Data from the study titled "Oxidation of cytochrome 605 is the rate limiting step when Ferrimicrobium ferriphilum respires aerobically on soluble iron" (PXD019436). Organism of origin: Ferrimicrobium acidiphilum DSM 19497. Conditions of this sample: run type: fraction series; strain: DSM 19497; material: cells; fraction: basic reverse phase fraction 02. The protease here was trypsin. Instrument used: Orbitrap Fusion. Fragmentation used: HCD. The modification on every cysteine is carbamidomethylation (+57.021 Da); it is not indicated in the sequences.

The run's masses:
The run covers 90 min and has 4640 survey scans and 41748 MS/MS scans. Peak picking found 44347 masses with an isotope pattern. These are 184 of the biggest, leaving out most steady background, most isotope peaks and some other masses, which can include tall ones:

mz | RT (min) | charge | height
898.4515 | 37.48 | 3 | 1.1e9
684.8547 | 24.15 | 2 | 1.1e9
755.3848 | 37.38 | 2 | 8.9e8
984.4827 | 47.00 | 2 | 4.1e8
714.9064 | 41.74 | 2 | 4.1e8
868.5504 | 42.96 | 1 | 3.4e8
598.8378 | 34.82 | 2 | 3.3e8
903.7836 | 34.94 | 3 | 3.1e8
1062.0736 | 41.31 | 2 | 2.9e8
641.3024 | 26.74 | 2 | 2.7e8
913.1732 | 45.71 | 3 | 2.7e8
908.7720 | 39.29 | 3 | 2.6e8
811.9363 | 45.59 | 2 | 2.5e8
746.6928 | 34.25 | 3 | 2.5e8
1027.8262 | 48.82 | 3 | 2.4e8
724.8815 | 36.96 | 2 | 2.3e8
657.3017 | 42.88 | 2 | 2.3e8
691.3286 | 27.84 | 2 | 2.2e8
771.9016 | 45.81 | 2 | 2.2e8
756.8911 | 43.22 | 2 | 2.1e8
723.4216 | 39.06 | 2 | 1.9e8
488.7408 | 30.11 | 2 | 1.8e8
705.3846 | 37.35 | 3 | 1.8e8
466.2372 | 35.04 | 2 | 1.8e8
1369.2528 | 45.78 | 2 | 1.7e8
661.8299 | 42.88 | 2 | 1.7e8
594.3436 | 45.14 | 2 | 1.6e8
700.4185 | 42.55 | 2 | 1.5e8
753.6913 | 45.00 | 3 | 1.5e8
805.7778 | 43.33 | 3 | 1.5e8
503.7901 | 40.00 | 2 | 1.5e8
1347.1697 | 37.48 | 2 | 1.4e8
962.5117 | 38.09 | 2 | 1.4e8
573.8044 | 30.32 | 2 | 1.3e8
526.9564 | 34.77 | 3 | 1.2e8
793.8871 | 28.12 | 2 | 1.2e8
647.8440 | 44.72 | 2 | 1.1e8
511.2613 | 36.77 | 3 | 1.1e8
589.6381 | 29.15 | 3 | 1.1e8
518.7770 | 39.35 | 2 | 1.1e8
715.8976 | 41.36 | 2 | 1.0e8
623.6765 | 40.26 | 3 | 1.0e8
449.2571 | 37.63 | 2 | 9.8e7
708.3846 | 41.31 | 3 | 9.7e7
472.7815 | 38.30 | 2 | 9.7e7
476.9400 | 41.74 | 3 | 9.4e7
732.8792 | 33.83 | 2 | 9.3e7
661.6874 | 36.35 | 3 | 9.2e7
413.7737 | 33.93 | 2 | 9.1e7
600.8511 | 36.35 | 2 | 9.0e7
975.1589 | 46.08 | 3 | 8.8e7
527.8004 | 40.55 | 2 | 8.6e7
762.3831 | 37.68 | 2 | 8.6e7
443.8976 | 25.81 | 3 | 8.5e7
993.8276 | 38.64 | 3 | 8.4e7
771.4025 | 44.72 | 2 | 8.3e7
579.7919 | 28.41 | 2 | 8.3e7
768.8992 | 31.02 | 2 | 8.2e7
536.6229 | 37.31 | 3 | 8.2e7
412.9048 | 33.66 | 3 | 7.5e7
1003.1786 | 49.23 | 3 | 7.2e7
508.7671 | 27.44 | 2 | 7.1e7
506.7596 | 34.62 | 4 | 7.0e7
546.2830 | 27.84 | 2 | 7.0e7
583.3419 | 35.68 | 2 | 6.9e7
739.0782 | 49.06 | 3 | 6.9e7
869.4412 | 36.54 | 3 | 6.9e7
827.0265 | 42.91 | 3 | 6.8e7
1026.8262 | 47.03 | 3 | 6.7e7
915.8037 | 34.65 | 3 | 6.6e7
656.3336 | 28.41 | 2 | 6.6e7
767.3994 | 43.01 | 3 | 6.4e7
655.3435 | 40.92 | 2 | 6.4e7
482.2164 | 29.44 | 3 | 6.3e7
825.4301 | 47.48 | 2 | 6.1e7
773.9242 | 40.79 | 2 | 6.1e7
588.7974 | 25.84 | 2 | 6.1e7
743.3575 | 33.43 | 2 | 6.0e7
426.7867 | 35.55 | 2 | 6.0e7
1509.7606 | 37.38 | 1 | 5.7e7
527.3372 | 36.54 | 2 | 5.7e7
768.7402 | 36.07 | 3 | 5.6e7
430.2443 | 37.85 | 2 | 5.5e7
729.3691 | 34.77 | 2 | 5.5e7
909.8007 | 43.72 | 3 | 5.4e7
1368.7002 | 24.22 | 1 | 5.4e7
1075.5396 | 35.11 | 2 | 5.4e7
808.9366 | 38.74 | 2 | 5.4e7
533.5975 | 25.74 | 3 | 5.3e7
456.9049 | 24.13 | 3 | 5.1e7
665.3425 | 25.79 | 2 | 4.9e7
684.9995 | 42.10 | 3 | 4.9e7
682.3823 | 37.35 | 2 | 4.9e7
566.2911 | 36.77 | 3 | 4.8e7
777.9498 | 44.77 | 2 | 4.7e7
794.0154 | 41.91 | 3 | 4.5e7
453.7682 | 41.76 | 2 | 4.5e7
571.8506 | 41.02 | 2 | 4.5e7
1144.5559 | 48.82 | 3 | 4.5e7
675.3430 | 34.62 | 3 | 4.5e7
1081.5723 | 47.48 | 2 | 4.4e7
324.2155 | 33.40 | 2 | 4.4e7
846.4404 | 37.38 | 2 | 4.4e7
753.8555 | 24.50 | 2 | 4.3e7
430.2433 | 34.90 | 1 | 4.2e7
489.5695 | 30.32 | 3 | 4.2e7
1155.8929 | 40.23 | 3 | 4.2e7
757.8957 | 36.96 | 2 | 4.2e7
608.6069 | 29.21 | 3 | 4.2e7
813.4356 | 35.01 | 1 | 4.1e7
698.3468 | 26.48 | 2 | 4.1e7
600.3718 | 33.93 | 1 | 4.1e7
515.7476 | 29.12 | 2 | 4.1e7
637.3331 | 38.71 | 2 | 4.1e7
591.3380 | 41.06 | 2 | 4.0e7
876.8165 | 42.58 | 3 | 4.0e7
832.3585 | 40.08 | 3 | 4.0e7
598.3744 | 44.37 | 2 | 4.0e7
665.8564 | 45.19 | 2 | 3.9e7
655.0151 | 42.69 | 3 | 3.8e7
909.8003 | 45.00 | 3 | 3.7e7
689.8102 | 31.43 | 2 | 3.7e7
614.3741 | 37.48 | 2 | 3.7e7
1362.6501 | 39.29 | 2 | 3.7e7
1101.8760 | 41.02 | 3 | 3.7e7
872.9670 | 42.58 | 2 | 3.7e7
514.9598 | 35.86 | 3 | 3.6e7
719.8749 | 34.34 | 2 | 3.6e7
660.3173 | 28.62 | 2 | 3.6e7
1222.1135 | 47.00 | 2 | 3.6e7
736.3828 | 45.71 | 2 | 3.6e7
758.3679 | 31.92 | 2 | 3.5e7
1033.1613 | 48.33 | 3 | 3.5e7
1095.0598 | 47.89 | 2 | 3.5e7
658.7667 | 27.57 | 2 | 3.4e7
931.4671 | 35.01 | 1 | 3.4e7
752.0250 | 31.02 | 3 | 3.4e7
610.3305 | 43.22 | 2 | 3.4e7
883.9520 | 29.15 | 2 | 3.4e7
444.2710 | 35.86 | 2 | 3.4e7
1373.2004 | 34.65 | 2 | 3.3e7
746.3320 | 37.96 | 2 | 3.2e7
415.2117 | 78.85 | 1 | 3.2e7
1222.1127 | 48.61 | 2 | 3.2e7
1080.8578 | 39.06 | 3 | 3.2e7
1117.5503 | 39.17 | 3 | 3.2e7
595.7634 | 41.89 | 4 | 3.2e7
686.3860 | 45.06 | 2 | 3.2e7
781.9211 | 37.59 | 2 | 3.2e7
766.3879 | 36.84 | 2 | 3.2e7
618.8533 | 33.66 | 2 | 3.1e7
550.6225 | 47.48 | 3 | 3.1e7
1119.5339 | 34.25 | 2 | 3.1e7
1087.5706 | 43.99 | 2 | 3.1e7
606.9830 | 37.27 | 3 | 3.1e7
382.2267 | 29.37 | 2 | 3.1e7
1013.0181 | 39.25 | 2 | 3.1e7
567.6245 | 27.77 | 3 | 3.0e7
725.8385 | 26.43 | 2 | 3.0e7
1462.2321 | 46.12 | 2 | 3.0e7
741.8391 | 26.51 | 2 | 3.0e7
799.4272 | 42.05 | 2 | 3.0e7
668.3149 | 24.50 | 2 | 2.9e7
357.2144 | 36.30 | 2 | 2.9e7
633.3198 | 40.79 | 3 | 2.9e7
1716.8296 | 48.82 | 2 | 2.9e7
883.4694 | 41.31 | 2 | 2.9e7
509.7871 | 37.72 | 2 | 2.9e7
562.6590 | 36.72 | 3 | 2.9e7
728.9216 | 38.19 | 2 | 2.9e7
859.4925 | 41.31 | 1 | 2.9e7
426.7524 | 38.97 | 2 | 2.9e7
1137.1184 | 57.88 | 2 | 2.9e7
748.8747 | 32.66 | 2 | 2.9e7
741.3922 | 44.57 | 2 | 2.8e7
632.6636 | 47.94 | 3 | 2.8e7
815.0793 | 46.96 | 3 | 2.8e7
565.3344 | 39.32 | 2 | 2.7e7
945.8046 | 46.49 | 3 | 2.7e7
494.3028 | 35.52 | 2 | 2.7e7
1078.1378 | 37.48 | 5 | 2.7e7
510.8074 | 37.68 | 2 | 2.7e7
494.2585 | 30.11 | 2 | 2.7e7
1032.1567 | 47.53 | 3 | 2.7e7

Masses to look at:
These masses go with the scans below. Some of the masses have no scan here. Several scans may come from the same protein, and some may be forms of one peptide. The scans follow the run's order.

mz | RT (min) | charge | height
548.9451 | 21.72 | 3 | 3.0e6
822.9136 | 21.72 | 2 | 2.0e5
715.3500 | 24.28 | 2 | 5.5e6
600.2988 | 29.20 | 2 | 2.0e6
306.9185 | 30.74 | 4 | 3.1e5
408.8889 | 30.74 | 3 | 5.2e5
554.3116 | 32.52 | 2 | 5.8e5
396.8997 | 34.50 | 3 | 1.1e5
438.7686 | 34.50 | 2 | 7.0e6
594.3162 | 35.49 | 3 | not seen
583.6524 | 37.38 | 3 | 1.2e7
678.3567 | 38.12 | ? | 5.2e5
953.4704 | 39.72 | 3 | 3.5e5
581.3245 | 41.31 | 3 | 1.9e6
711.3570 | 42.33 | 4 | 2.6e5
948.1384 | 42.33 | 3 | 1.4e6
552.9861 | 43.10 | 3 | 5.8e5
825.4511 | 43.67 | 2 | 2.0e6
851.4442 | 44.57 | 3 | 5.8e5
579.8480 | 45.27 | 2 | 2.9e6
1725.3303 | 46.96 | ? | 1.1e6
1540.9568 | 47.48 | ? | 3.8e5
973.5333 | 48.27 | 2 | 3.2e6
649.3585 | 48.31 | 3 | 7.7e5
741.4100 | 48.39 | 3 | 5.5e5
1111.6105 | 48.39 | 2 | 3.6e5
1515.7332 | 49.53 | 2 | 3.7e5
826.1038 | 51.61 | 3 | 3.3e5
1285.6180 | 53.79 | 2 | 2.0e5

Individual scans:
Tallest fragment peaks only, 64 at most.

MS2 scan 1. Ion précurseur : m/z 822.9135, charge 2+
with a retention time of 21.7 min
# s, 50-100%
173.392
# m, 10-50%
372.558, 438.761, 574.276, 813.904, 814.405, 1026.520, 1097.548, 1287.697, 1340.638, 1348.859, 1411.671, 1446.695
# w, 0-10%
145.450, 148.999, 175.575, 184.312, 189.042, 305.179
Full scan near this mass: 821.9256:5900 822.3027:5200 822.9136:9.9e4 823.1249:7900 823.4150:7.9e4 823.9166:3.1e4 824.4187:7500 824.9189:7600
Fragment matches: y3 305.179, y11^2 574.276, y14 1446.695, b9 1026.520, b10 1097.548, b13 1340.638, b14 1411.671, p-H2O^2 813.904, p-NH3^2 814.405
Best candidate: VVLADRNEEAGGEASK
Certainty: 0.90

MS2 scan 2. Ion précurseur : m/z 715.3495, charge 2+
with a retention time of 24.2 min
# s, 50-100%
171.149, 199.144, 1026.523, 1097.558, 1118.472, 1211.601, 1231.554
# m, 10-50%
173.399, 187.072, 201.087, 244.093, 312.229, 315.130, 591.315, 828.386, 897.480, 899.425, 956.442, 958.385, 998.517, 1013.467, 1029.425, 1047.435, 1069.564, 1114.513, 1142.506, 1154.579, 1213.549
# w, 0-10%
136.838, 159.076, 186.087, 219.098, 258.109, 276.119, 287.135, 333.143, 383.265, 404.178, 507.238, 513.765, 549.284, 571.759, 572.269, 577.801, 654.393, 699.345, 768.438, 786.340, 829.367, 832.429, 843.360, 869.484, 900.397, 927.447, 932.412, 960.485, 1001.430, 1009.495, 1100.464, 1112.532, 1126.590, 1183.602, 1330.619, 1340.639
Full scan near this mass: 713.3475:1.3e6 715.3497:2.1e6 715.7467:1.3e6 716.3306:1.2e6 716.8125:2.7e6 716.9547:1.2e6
Against scan 1, the neutral mass is about 215.13 Da lighter. Recurring here: that scan's b9, b10 and b13. Shifted by that mass: that scan's y14 to 1231.554 (y12 here).
Fragment matches: y2 219.098, y3 276.119, y4 333.143, y5 404.178, y9 932.412, y10 1047.435, y11 1118.472, y12 1231.554, y13 1330.619, b2 199.144, b3 312.229, b4 383.265, b6 654.393, b7 768.438, b8 897.480, b9 1026.523, b9^2 513.765, b10 1097.558, b10^2 549.284, b11 1154.579, b12 1211.601, b13 1340.639, y2-H2O 201.087, y3-H2O 258.109, y4-H2O 315.130, y10-H2O 1029.425, y11-H2O 1100.464, y12-H2O 1213.549, b9-NH3 1009.495, a2 171.149, a8 869.484, a10 1069.564, a11 1126.590, a12 1183.602, internal AD-CO 159.076, internal AGG 186.087, internal AD 187.072, internal NE 244.093
Best candidate: VVLADRNEEAGGEA
Certainty: 0.99

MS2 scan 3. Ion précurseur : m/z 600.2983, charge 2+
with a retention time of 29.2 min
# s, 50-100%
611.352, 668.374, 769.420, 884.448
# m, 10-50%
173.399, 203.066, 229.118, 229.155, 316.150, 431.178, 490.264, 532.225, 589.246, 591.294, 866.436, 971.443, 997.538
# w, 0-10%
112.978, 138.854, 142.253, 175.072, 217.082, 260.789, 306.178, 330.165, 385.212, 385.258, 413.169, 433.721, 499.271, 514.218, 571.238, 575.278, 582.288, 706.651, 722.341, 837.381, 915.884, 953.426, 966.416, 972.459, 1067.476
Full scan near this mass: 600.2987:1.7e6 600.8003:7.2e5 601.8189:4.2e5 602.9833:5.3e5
Fragment matches: y2 229.155, y3 385.258, y5 611.352, y5^2 306.178, y6 668.374, y7 769.420, y7^2 385.212, y8 884.448, y9 997.538, y9^2 499.271, b2 203.066, b3 316.150, b4 431.178, b5 532.225, b6 589.246, b9 971.443, y8-H2O 866.436, y8-H2O^2 433.721, y9-H2O^2 490.264, b4-H2O 413.169, b5-H2O 514.218, b6-H2O 571.238, b9-H2O 953.426, a2 175.072, p-H2O^2 591.294, internal DT 217.082, internal DL 229.118, internal LDT 330.165
Best candidate: SDLDTGPERPL
Certainty: 0.99

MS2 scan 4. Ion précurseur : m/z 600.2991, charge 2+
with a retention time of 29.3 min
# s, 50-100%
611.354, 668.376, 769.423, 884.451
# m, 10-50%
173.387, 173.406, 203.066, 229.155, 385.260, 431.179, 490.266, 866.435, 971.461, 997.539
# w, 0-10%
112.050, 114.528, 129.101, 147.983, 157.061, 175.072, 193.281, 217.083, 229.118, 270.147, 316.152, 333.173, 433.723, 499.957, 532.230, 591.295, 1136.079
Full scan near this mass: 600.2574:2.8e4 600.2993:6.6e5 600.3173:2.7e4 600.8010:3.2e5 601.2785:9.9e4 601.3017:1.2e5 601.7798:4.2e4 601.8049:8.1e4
Same precursor as scan 3 and at about the same time. Recurring here: scan 3's b9, y2, y3, y5, y6, y7, y8 and y9.
Fragment matches: y2 229.155, y3 385.260, y5 611.354, y6 668.376, y7 769.423, y8 884.451, y9 997.539, b2 203.066, b3 316.152, b4 431.179, b5 532.230, b9 971.461, y8-H2O 866.435, y8-H2O^2 433.723, y9-H2O^2 490.266, a2 175.072, p-H2O^2 591.295, internal DT 217.083, internal DL 229.118
Best candidate: SDLDTGPERPL
Certainty: 0.99

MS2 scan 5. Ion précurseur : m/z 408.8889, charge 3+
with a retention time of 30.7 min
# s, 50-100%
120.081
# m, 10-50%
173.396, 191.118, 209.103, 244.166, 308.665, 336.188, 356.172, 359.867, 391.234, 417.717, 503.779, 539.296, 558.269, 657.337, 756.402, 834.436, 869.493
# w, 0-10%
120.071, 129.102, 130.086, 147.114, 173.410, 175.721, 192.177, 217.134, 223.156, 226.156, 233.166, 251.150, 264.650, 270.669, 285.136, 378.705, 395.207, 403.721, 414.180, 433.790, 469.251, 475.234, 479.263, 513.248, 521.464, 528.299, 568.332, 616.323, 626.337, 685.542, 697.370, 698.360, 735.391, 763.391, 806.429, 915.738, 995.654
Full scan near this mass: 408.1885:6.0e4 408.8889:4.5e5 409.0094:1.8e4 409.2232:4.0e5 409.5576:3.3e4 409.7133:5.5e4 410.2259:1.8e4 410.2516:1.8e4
Fragment matches: y1 147.114, y2 244.166, y3 391.234, y4 528.299, y4^2 264.650, y5 657.337, y6 756.402, y6^2 378.705, y7 869.493, y8^2 503.779, y8^3 336.188, y9^2 539.296, y9^3 359.867, b3 356.172, b4 469.251, b5 568.332, b6 697.370, b7 834.436, b7^2 417.717, y1-H2O 129.102, y1-NH3 130.086, y2-H2O 226.156, a2 191.118, a7 806.429, internal AH 209.103, internal HL-CO 223.156, internal HL 251.150, internal HF 285.136, internal EHF 414.180, internal HLVE 479.263, internal VEHF 513.248, Imm-F 120.081
Best candidate: FAHLVEHFPK
Certainty: 0.99

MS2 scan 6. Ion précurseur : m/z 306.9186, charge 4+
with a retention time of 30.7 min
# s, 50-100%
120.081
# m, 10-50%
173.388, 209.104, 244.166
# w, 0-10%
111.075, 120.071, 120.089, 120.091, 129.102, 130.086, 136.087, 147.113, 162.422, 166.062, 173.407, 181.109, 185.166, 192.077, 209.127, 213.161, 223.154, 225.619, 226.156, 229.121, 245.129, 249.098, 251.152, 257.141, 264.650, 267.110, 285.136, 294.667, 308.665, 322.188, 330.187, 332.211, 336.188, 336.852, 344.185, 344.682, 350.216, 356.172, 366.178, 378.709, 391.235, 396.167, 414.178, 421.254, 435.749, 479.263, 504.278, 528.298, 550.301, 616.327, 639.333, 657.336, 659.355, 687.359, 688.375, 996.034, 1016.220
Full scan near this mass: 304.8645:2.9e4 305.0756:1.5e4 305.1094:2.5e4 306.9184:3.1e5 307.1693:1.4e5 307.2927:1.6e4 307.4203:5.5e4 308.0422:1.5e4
Same neutral mass as scan 5, in a different charge state and at about the same time. Recurring here: scan 5's y1, y2, y3, y4, y4^2, y5, y6^2 and y8^3.
Fragment matches: y1 147.113, y2 244.166, y3 391.235, y4 528.298, y4^2 264.650, y5 657.336, y6^2 378.709, y8^3 336.188, b3 356.172, y1-H2O 129.102, y1-NH3 130.086, y2-H2O 226.156, y5-H2O 639.333, internal AH-CO 181.109, internal LV-CO 185.166, internal AH 209.104, internal LV 213.161, internal HL-CO 223.154, internal VE 229.121, internal FP 245.129, internal EH-H2O 249.098, internal HL 251.152, internal HF-CO 257.141, internal EH 267.110, internal HF 285.136, internal AHL 322.188, internal VEH 366.178, internal EHF-H2O 396.167, internal EHF 414.178, internal AHLV 421.254, internal HLVE 479.263, Imm-F 120.081
Best candidate: FAHLVEHFPK
Certainty: 0.99

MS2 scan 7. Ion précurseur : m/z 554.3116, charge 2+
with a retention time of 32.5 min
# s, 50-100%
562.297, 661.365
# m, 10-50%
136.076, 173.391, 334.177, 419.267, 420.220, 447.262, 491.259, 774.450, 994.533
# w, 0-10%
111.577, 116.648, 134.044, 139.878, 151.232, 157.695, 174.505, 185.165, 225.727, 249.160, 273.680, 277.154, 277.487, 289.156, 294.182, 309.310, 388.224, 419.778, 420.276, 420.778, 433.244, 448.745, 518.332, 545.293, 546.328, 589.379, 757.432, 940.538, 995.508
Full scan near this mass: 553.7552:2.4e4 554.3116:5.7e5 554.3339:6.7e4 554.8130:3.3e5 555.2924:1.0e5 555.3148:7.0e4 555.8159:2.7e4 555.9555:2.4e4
Fragment matches: y4 420.220, y5 491.259, y6 562.297, y7 661.365, y8 774.450, y10 994.533, b3 334.177, b4 447.262, b5 546.328, b8-H2O 757.432, a4 419.267, a5 518.332, internal YL-CO 249.160, internal YL 277.154, internal GYLV 433.244, Imm-Y 136.076
Best candidate: LGYLVAASTGR
Certainty: 0.99

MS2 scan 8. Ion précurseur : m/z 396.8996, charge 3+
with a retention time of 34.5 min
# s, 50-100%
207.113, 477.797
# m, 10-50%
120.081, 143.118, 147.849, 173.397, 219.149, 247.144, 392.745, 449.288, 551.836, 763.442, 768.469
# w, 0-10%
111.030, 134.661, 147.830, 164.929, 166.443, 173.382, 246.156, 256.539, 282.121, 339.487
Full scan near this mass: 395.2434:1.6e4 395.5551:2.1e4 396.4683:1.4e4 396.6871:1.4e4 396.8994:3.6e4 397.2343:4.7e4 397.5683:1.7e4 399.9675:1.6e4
Fragment matches: y7^2 392.745, y8^2 449.288, y9^2 477.797, a2 207.113, Imm-F 120.081
Best candidate: SFGIGVLSRPR
Certainty: 0.90

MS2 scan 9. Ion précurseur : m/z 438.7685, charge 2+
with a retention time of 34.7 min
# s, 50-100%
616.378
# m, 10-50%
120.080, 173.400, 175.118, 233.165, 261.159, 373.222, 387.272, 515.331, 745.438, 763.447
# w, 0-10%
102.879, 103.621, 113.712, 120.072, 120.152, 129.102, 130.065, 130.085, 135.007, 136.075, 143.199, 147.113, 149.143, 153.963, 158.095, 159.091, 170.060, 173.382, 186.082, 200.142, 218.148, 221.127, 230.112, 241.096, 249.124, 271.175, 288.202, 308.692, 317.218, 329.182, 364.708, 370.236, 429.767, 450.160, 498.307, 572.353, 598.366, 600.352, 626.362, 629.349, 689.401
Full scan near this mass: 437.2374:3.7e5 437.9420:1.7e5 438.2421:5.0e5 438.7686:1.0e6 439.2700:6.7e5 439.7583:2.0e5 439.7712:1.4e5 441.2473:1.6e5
Fragment matches: y1 175.118, y2 288.202, y3 387.272, y4 515.331, y5 616.378, y5^2 308.692, y6 763.447, b2 261.159, y1-NH3 158.095, y2-NH3 271.175, y4-NH3 498.307, y5-H2O 598.366, y6-H2O 745.438, y6-H2O^2 373.222, a2 233.165, p-H2O^2 429.767, internal FT-CO 221.127, internal TQ 230.112, internal FT 249.124, internal TQV 329.182, Imm-F 120.080
Best candidate: LFTQVLR
Certainty: 0.99

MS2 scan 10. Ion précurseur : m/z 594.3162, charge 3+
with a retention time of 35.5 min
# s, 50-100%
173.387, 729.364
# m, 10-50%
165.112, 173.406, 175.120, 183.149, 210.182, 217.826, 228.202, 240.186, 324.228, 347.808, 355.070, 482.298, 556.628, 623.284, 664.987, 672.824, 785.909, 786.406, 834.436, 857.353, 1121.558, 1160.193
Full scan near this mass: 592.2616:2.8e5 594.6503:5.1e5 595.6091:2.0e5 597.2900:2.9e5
Fragment matches: y1 175.120, y10^2 623.284, y11^2 672.824, y12^2 729.364, y13^2 785.909, y14^2 834.436, y14^3 556.628, b3 324.228, a2 183.149, y13^2 M+1 786.406
Best candidate: LPILVQPSGRPW(diox)DDR
Certainty: 0.35
Alternatives: none of these, 0.65

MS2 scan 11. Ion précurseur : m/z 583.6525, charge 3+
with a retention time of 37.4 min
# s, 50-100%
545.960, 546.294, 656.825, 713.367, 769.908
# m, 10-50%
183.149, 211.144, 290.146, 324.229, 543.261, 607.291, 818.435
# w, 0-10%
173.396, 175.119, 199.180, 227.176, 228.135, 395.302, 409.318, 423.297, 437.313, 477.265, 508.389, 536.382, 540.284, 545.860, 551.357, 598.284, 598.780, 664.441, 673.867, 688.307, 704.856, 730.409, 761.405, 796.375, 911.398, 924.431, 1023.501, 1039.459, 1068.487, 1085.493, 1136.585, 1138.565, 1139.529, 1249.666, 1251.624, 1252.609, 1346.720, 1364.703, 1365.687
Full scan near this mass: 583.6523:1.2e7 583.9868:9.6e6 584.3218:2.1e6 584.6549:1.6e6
Fragment matches: y1 175.119, y2 290.146, y5 688.307, y9^2 543.261, y10^2 607.291, y11^2 656.825, y12^2 713.367, y13^2 769.908, y14^2 818.435, y14^3 545.960, b2 211.144, b3 324.229, b4 437.313, b5 536.382, b6 664.441, b13^2 730.409, y9-NH3 1068.487, y10-H2O^2 598.284, y10-NH3^2 598.780, y12-NH3^2 704.856, a2 183.149, a4 409.318, a5 508.389, internal IL-CO 199.180, internal IL 227.176, internal VQ 228.135, internal PILV 423.297, internal PILVQ 551.357, y14^3 M+1 546.294
Best candidate: LPILVQPSGRPWDDR
Certainty: 0.99

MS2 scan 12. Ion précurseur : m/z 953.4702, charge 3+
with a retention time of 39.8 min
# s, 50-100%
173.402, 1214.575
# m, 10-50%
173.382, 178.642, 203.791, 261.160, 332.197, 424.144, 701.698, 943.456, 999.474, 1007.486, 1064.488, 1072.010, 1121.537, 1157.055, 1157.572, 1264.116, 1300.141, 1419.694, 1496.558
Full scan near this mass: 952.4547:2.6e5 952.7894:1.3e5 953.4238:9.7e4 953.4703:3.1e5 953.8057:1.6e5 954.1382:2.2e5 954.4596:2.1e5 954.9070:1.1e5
Fragment matches: y18^2 943.456, y19^2 1007.486, y20^2 1072.010, y21^2 1121.537, y22^2 1157.055, y23^2 1214.575, y24^2 1264.116, b2 261.160, b3 332.197
Best candidate: FLAVDAVEQANSGHPGTPMAM(ox)APVIYR
Certainty: 0.45
Alternatives: FLAVDAVEQANSGHPGTPM(ox)AMAPVIYR, 0.45
Positional isomers that this scan does not fully resolve.

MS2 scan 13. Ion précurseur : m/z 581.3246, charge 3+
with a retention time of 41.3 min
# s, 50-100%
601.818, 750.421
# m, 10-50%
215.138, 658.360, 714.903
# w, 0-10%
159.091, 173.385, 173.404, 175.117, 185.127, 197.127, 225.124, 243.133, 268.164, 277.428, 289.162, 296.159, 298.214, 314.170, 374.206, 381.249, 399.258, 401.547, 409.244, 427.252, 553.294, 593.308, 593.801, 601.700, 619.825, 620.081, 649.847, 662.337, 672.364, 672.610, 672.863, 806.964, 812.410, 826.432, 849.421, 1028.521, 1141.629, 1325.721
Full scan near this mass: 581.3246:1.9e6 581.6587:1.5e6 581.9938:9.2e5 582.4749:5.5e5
Fragment matches: y1 175.117, y9^2 553.294, y10^2 601.818, y11^2 658.360, y12^2 714.903, y13^2 750.421, y14^2 806.964, b2 243.133, b3 314.170, b4 427.252, y7-NH3 812.410, y10-NH3^2 593.308, y11-NH3^2 649.847, b2-H2O 225.124, b3-H2O 296.159, b4-H2O 409.244, a2 215.138, a4 399.258, internal LA 185.127, internal LAL 298.214, internal LPY 374.206
Best candidate: ELALLPYLARPTNDR
Certainty: 0.99

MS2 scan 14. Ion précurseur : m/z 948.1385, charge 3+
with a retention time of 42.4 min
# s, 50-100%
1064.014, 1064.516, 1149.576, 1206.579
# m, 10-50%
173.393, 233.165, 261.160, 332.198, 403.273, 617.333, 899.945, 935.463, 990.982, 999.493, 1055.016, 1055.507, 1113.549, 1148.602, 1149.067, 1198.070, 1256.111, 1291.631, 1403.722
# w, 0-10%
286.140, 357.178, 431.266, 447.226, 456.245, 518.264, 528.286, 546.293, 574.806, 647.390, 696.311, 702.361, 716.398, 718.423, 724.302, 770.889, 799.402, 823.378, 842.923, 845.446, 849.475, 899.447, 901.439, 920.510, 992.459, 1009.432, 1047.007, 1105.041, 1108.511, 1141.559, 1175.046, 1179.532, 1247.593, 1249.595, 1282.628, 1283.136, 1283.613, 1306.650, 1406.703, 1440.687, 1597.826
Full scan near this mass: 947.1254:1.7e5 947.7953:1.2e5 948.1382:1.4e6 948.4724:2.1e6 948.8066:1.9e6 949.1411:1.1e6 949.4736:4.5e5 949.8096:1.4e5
Fragment matches: y5 647.390, y6 718.423, y7 849.475, y8 920.510, y10 1148.602, y10^2 574.806, y13 1403.722, y13^2 702.361, y14^2 770.889, y15^2 799.402, y16^2 842.923, y17^2 899.945, y18^2 935.463, y19^2 999.493, y20^2 1064.014, y21^2 1113.549, y22^2 1149.067, y23^2 1206.579, y24^2 1256.111, y25^2 1291.631, b2 261.160, b3 332.198, b4 431.266, b5 546.293, b6 617.333, b7 716.398, b8 845.446, y19-NH3^2 990.982, y20-H2O^2 1055.016, y20-NH3^2 1055.507, y21-NH3^2 1105.041, y23-NH3^2 1198.070, y24-NH3^2 1247.593, y25-H2O^2 1282.628, b5-H2O 528.286, b11-NH3 1141.559, a2 233.165, a4 403.273, internal AVD 286.140, internal VEQ 357.178, y20^2 M+1 1064.516, y22^2 M+1 1149.576, y25-H2O^2 M+1 1283.136
Best candidate: FLAVDAVEQANSGHPGTPMAMAPVIYR
Certainty: 0.99

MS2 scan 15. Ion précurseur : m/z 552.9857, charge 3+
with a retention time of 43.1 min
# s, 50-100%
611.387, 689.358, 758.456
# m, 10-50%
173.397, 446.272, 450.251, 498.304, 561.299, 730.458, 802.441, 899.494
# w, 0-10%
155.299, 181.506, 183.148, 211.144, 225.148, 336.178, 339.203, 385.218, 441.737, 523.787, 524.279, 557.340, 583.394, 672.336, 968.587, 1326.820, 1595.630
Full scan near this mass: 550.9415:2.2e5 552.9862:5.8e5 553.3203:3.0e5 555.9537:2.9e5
Fragment matches: y4 446.272, y5 561.299, y6 689.358, y7 802.441, y8 899.494, y8^2 450.251, y9^2 523.787, b3 385.218, b4 498.304, b5 611.387, b6 758.456, b8 968.587, y6-NH3 672.336, y6-H2O^2 336.178, y8-NH3^2 441.737, a5 583.394, a6 730.458, internal PL-CO 183.148, internal PL 211.144, internal PLQ 339.203
Best candidate: RVELLFPLQDSALR
Certainty: 0.99

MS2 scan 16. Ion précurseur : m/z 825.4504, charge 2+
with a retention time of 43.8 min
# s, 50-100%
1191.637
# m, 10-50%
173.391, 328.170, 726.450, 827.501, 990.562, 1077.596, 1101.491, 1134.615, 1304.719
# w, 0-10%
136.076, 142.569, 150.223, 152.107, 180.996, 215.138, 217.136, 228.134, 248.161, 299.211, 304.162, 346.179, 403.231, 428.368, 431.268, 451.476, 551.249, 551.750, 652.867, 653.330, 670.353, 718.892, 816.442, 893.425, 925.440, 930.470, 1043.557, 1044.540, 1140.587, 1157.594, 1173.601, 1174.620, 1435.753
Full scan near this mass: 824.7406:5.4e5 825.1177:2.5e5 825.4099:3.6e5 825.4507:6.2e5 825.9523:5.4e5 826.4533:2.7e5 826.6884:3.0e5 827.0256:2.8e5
Fragment matches: y2 304.162, y3 403.231, y6 726.450, y7 827.501, y8 990.562, y9 1077.596, y10 1134.615, y11 1191.637, y12 1304.719, y12^2 652.867, y13 1435.753, b2 215.138, b3 346.179, y11-NH3 1174.620, b3-H2O 328.170, p-H2O^2 816.442, internal LGG 228.134, Imm-Y 136.076
Best candidate: LTMLGGSYTPLLVER
Certainty: 0.99

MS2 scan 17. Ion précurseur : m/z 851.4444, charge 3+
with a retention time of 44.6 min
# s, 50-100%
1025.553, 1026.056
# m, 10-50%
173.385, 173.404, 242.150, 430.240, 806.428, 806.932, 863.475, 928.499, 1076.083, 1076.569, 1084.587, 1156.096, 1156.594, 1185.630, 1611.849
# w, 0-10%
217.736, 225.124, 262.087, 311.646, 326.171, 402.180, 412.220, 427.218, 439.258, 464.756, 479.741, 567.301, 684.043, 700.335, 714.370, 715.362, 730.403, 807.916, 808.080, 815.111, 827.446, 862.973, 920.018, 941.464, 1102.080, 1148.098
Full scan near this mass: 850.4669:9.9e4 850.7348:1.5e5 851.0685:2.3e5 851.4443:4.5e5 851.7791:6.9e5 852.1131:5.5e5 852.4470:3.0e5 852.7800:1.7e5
Fragment matches: y4 430.240, y5 567.301, y6 714.370, y7 827.446, y8 928.499, y8^2 464.756, y10 1084.587, y11 1185.630, y15 1611.849, y15^2 806.428, y16^2 862.973, y19^2 1025.553, y20^2 1076.083, y21^2 1156.096, b2 242.150, b3 402.180, b8 941.464, b2-NH3 225.124, internal CT 262.087, internal PDL 326.171, internal TPDL 427.218, internal PDLL 439.258, y15^2 M+1 806.932, y16^2 M+1 863.475, y19^2 M+1 1026.056, y21^2 M+1 1156.594
Best candidate: IQCTPDLLPTDITGVTIFHPGTR
Certainty: 0.99

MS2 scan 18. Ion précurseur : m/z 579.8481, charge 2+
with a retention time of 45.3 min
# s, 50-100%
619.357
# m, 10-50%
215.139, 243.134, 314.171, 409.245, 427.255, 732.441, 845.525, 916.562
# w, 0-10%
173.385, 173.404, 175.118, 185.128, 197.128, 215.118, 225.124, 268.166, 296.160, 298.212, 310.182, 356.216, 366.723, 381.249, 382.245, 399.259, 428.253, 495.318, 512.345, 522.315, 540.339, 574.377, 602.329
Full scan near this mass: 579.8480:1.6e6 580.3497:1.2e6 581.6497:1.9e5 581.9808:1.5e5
Compared with scan 13, the neutral mass is about 583.27 Da lighter. Shared peaks include that scan's b2, b3, b4 and y1. Shifted by that mass, divided by the ion's charge: that scan's y10^2 to 310.182 (y5^2 here), y11^2 to 366.723 (y6^2 here).
Fragment matches: y1 175.118, y5 619.357, y5^2 310.182, y6 732.441, y6^2 366.723, y7 845.525, y8 916.562, b2 243.134, b3 314.171, b4 427.255, b5 540.339, y5-NH3 602.329, b2-H2O 225.124, b3-H2O 296.160, b4-H2O 409.245, a2 215.139, a4 399.259, a5 512.345, internal LA 185.128, internal LAL 298.212
Best candidate: ELALLPYLAR
Certainty: 0.99

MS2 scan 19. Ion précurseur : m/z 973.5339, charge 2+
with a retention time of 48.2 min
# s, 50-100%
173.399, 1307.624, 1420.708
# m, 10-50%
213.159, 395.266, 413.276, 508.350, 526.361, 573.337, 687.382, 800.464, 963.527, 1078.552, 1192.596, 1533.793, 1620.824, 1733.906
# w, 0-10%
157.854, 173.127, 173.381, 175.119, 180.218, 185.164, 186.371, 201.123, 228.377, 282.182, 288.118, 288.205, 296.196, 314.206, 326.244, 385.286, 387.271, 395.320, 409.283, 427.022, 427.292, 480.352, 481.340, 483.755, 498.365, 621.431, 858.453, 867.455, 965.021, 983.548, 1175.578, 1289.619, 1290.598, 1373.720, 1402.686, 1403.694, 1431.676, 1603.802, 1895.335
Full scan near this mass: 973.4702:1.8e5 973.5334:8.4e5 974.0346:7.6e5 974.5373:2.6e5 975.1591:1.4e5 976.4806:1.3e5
Fragment matches: y1 175.119, y2 288.205, y3 387.271, y5 573.337, y6 687.382, y7 800.464, y8 963.527, y9 1078.552, y10 1192.596, y11 1307.624, y12 1420.708, y13 1533.793, y14 1620.824, y15 1733.906, y15^2 867.455, b2 213.159, b3 326.244, b4 413.276, b5 526.361, b9 983.548, b12 1373.720, y10-NH3 1175.578, y11-H2O 1289.619, y11-NH3 1290.598, y12-H2O 1402.686, y12-NH3 1403.694, y14-NH3 1603.802, y15-H2O^2 858.453, b4-H2O 395.266, b5-H2O 508.350, b6-H2O 621.431, a2 185.164, a5 498.365, p-NH3^2 965.021, internal LS-CO 173.127, internal LS 201.123, internal LSI-H2O 296.196, internal LSI 314.206, internal LSIL 427.292
Best candidate: LVLSILDNDYLNGEVIR
Certainty: 0.99

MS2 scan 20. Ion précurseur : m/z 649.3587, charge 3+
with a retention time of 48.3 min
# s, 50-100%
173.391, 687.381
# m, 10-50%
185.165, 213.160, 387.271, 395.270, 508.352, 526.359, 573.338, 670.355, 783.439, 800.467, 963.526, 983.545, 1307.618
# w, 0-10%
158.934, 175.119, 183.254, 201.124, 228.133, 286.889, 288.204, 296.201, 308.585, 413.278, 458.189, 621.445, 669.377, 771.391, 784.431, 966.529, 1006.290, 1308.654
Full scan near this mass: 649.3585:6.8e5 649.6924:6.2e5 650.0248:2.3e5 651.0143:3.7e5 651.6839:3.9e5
The same neutral mass as scan 19, in a different charge state and at about the same time. Recurring here: that scan's y1, y2, y3, y5, y6, y7, y8 and y11.
Fragment matches: y1 175.119, y2 288.204, y3 387.271, y5 573.338, y6 687.381, y7 800.467, y8 963.526, y11 1307.618, b2 213.160, b4 413.278, b5 526.359, b9 983.545, y6-H2O 669.377, y6-NH3 670.355, y7-NH3 783.439, b4-H2O 395.270, b5-H2O 508.352, b6-H2O 621.445, b9-NH3 966.529, a2 185.165, internal LS 201.124, internal LN 228.133, internal LDND 458.189
Best candidate: LVLSILDNDYLNGEVIR
Certainty: 0.99

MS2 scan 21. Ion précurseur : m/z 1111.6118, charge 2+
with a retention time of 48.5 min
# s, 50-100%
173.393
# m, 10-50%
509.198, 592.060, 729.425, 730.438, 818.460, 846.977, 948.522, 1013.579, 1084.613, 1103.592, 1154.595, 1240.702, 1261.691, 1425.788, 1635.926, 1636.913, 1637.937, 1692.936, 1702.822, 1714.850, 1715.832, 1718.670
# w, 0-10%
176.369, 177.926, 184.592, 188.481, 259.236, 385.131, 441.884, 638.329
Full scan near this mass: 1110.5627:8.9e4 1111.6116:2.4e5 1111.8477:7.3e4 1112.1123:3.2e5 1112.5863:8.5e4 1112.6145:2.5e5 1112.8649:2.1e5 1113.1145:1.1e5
Fragment matches: y7 729.425, y10 1013.579, y11 1084.613, y13 1240.702, y15 1425.788, y17 1635.926, y17^2 818.460, y18 1692.936, y18^2 846.977
Best candidate: VEVTTGPLGQGVANAVGLALAER
Certainty: 0.90

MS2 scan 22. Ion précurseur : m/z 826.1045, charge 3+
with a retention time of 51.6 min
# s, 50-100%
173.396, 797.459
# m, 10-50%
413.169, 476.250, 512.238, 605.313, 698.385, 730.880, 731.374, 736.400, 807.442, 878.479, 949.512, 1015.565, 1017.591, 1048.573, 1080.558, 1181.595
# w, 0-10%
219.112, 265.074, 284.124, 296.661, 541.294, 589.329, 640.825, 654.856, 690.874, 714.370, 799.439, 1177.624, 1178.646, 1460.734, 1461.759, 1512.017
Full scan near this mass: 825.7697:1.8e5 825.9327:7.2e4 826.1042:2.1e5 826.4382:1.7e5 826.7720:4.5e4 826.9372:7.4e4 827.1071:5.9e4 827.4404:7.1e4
Fragment matches: y4 476.250, y5 589.329, y6 736.400, y7 807.442, y8 878.479, y9 949.512, y10 1048.573, y11 1177.624, y14 1460.734, y14^2 730.880, y20^2 1080.558, b2 219.112, b9 1015.565, b13^2 714.370, b12-H2O^2 640.825, internal PGE 284.124, internal PGEE 413.169, internal PGEEV 512.238, internal PPKEFV 698.385
Best candidate: FAPPKEFVVPGEEVAAAFLDVSR selected as M+1
Certainty: 0.99

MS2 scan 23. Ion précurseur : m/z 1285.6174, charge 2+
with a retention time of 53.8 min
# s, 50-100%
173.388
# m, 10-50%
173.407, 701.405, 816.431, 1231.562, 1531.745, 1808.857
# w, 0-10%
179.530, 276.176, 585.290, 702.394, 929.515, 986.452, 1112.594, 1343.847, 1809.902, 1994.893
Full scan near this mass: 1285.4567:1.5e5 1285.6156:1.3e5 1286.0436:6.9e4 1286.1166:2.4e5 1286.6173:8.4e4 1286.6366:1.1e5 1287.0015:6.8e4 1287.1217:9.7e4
Fragment matches: y6 701.405, y7 816.431, y8 929.515, y13 1531.745, y16 1808.857
Best candidate: IGELYWGGYSEEAWLDPSWALK
Certainty: 0.90

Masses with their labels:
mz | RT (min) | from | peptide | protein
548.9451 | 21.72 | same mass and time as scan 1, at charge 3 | VVLADRNEEAGGEASK | fabG1
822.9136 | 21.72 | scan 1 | VVLADRNEEAGGEASK | fabG1
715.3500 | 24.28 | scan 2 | VVLADRNEEAGGEA | fabG1
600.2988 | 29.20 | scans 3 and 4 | SDLDTGPERPL | acuI
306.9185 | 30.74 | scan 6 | FAHLVEHFPK | Hydroxypyruvate reductase (A0A0D8FQ46)
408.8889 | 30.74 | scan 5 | FAHLVEHFPK | Hydroxypyruvate reductase (A0A0D8FQ46)
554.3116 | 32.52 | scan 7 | LGYLVAASTGR | acuI
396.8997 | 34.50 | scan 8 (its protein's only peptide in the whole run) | SFGIGVLSRPR | hyfB1 (rests on one peptide)
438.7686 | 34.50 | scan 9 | LFTQVLR | tkt1
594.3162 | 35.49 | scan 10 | LPILVQPSGRPW(diox)DDR (only a guess) | Hydroxypyruvate reductase (A0A0D8FQ46), if the peptide is right
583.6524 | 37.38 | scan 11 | LPILVQPSGRPWDDR | Hydroxypyruvate reductase (A0A0D8FQ46)
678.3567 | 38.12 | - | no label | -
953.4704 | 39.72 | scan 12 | FLAVDAVEQANSGHPGTPMAM(ox)APVIYR (site uncertain) | tkt1
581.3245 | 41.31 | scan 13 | ELALLPYLARPTNDR | rpsR
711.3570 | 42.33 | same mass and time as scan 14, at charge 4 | FLAVDAVEQANSGHPGTPMAMAPVIYR | tkt1
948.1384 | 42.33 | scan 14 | FLAVDAVEQANSGHPGTPMAMAPVIYR | tkt1
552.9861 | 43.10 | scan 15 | RVELLFPLQDSALR | ppk
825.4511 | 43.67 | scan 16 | LTMLGGSYTPLLVER | Uncharacterized protein (A0A0D8FUC7)
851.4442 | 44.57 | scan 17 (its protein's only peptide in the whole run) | IQCTPDLLPTDITGVTIFHPGTR | ATPase family associated with various cellular activities (AAA) (A0A0D8FQC2) (rests on one peptide)
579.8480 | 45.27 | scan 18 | ELALLPYLAR | rpsR
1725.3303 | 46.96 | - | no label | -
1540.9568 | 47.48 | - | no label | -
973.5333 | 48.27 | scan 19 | LVLSILDNDYLNGEVIR | fabG1
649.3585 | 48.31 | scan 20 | LVLSILDNDYLNGEVIR | fabG1
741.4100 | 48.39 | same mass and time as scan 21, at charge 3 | VEVTTGPLGQGVANAVGLALAER | tkt1
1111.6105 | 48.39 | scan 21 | VEVTTGPLGQGVANAVGLALAER | tkt1
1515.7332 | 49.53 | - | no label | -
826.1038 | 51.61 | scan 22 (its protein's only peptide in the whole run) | FAPPKEFVVPGEEVAAAFLDVSR selected as M+1 | yvqK (rests on one peptide)
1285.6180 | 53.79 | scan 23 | IGELYWGGYSEEAWLDPSWALK | acuI

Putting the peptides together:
- Scans 1, 2, 19 and 20: 3 peptides of 3-oxoacyl-[acyl-carrier-protein] reductase FabG (fabG1, A0A0D8FXX1). These scans cover residues 32-47 and 228-244 of its 254 residues.
- Scans 3, 4, 7 and 23: 3 peptides of Acrylyl-CoA reductase AcuI (acuI, A0A0D8FSF4). These scans cover residues 93-114, 174-184 and 203-213 of its 333 residues.
- Scans 5, 6 and 11: 2 peptides of Hydroxypyruvate reductase (FEAC_28300, A0A0D8FQ46). These scans cover residues 9-33 of its 303 residues. Scan 10 may belong here too.
- Scans 9, 12, 14 and 21: 3 peptides of Transketolase (tkt1, A0A0D8FXP6). These scans cover residues 26-59 and 122-144 of its 661 residues.
- Scans 13 and 18: 2 peptides of Small ribosomal subunit protein bS18 (rpsR, A0A0D8FV83). These scans cover residues 80-94 of its 135 residues.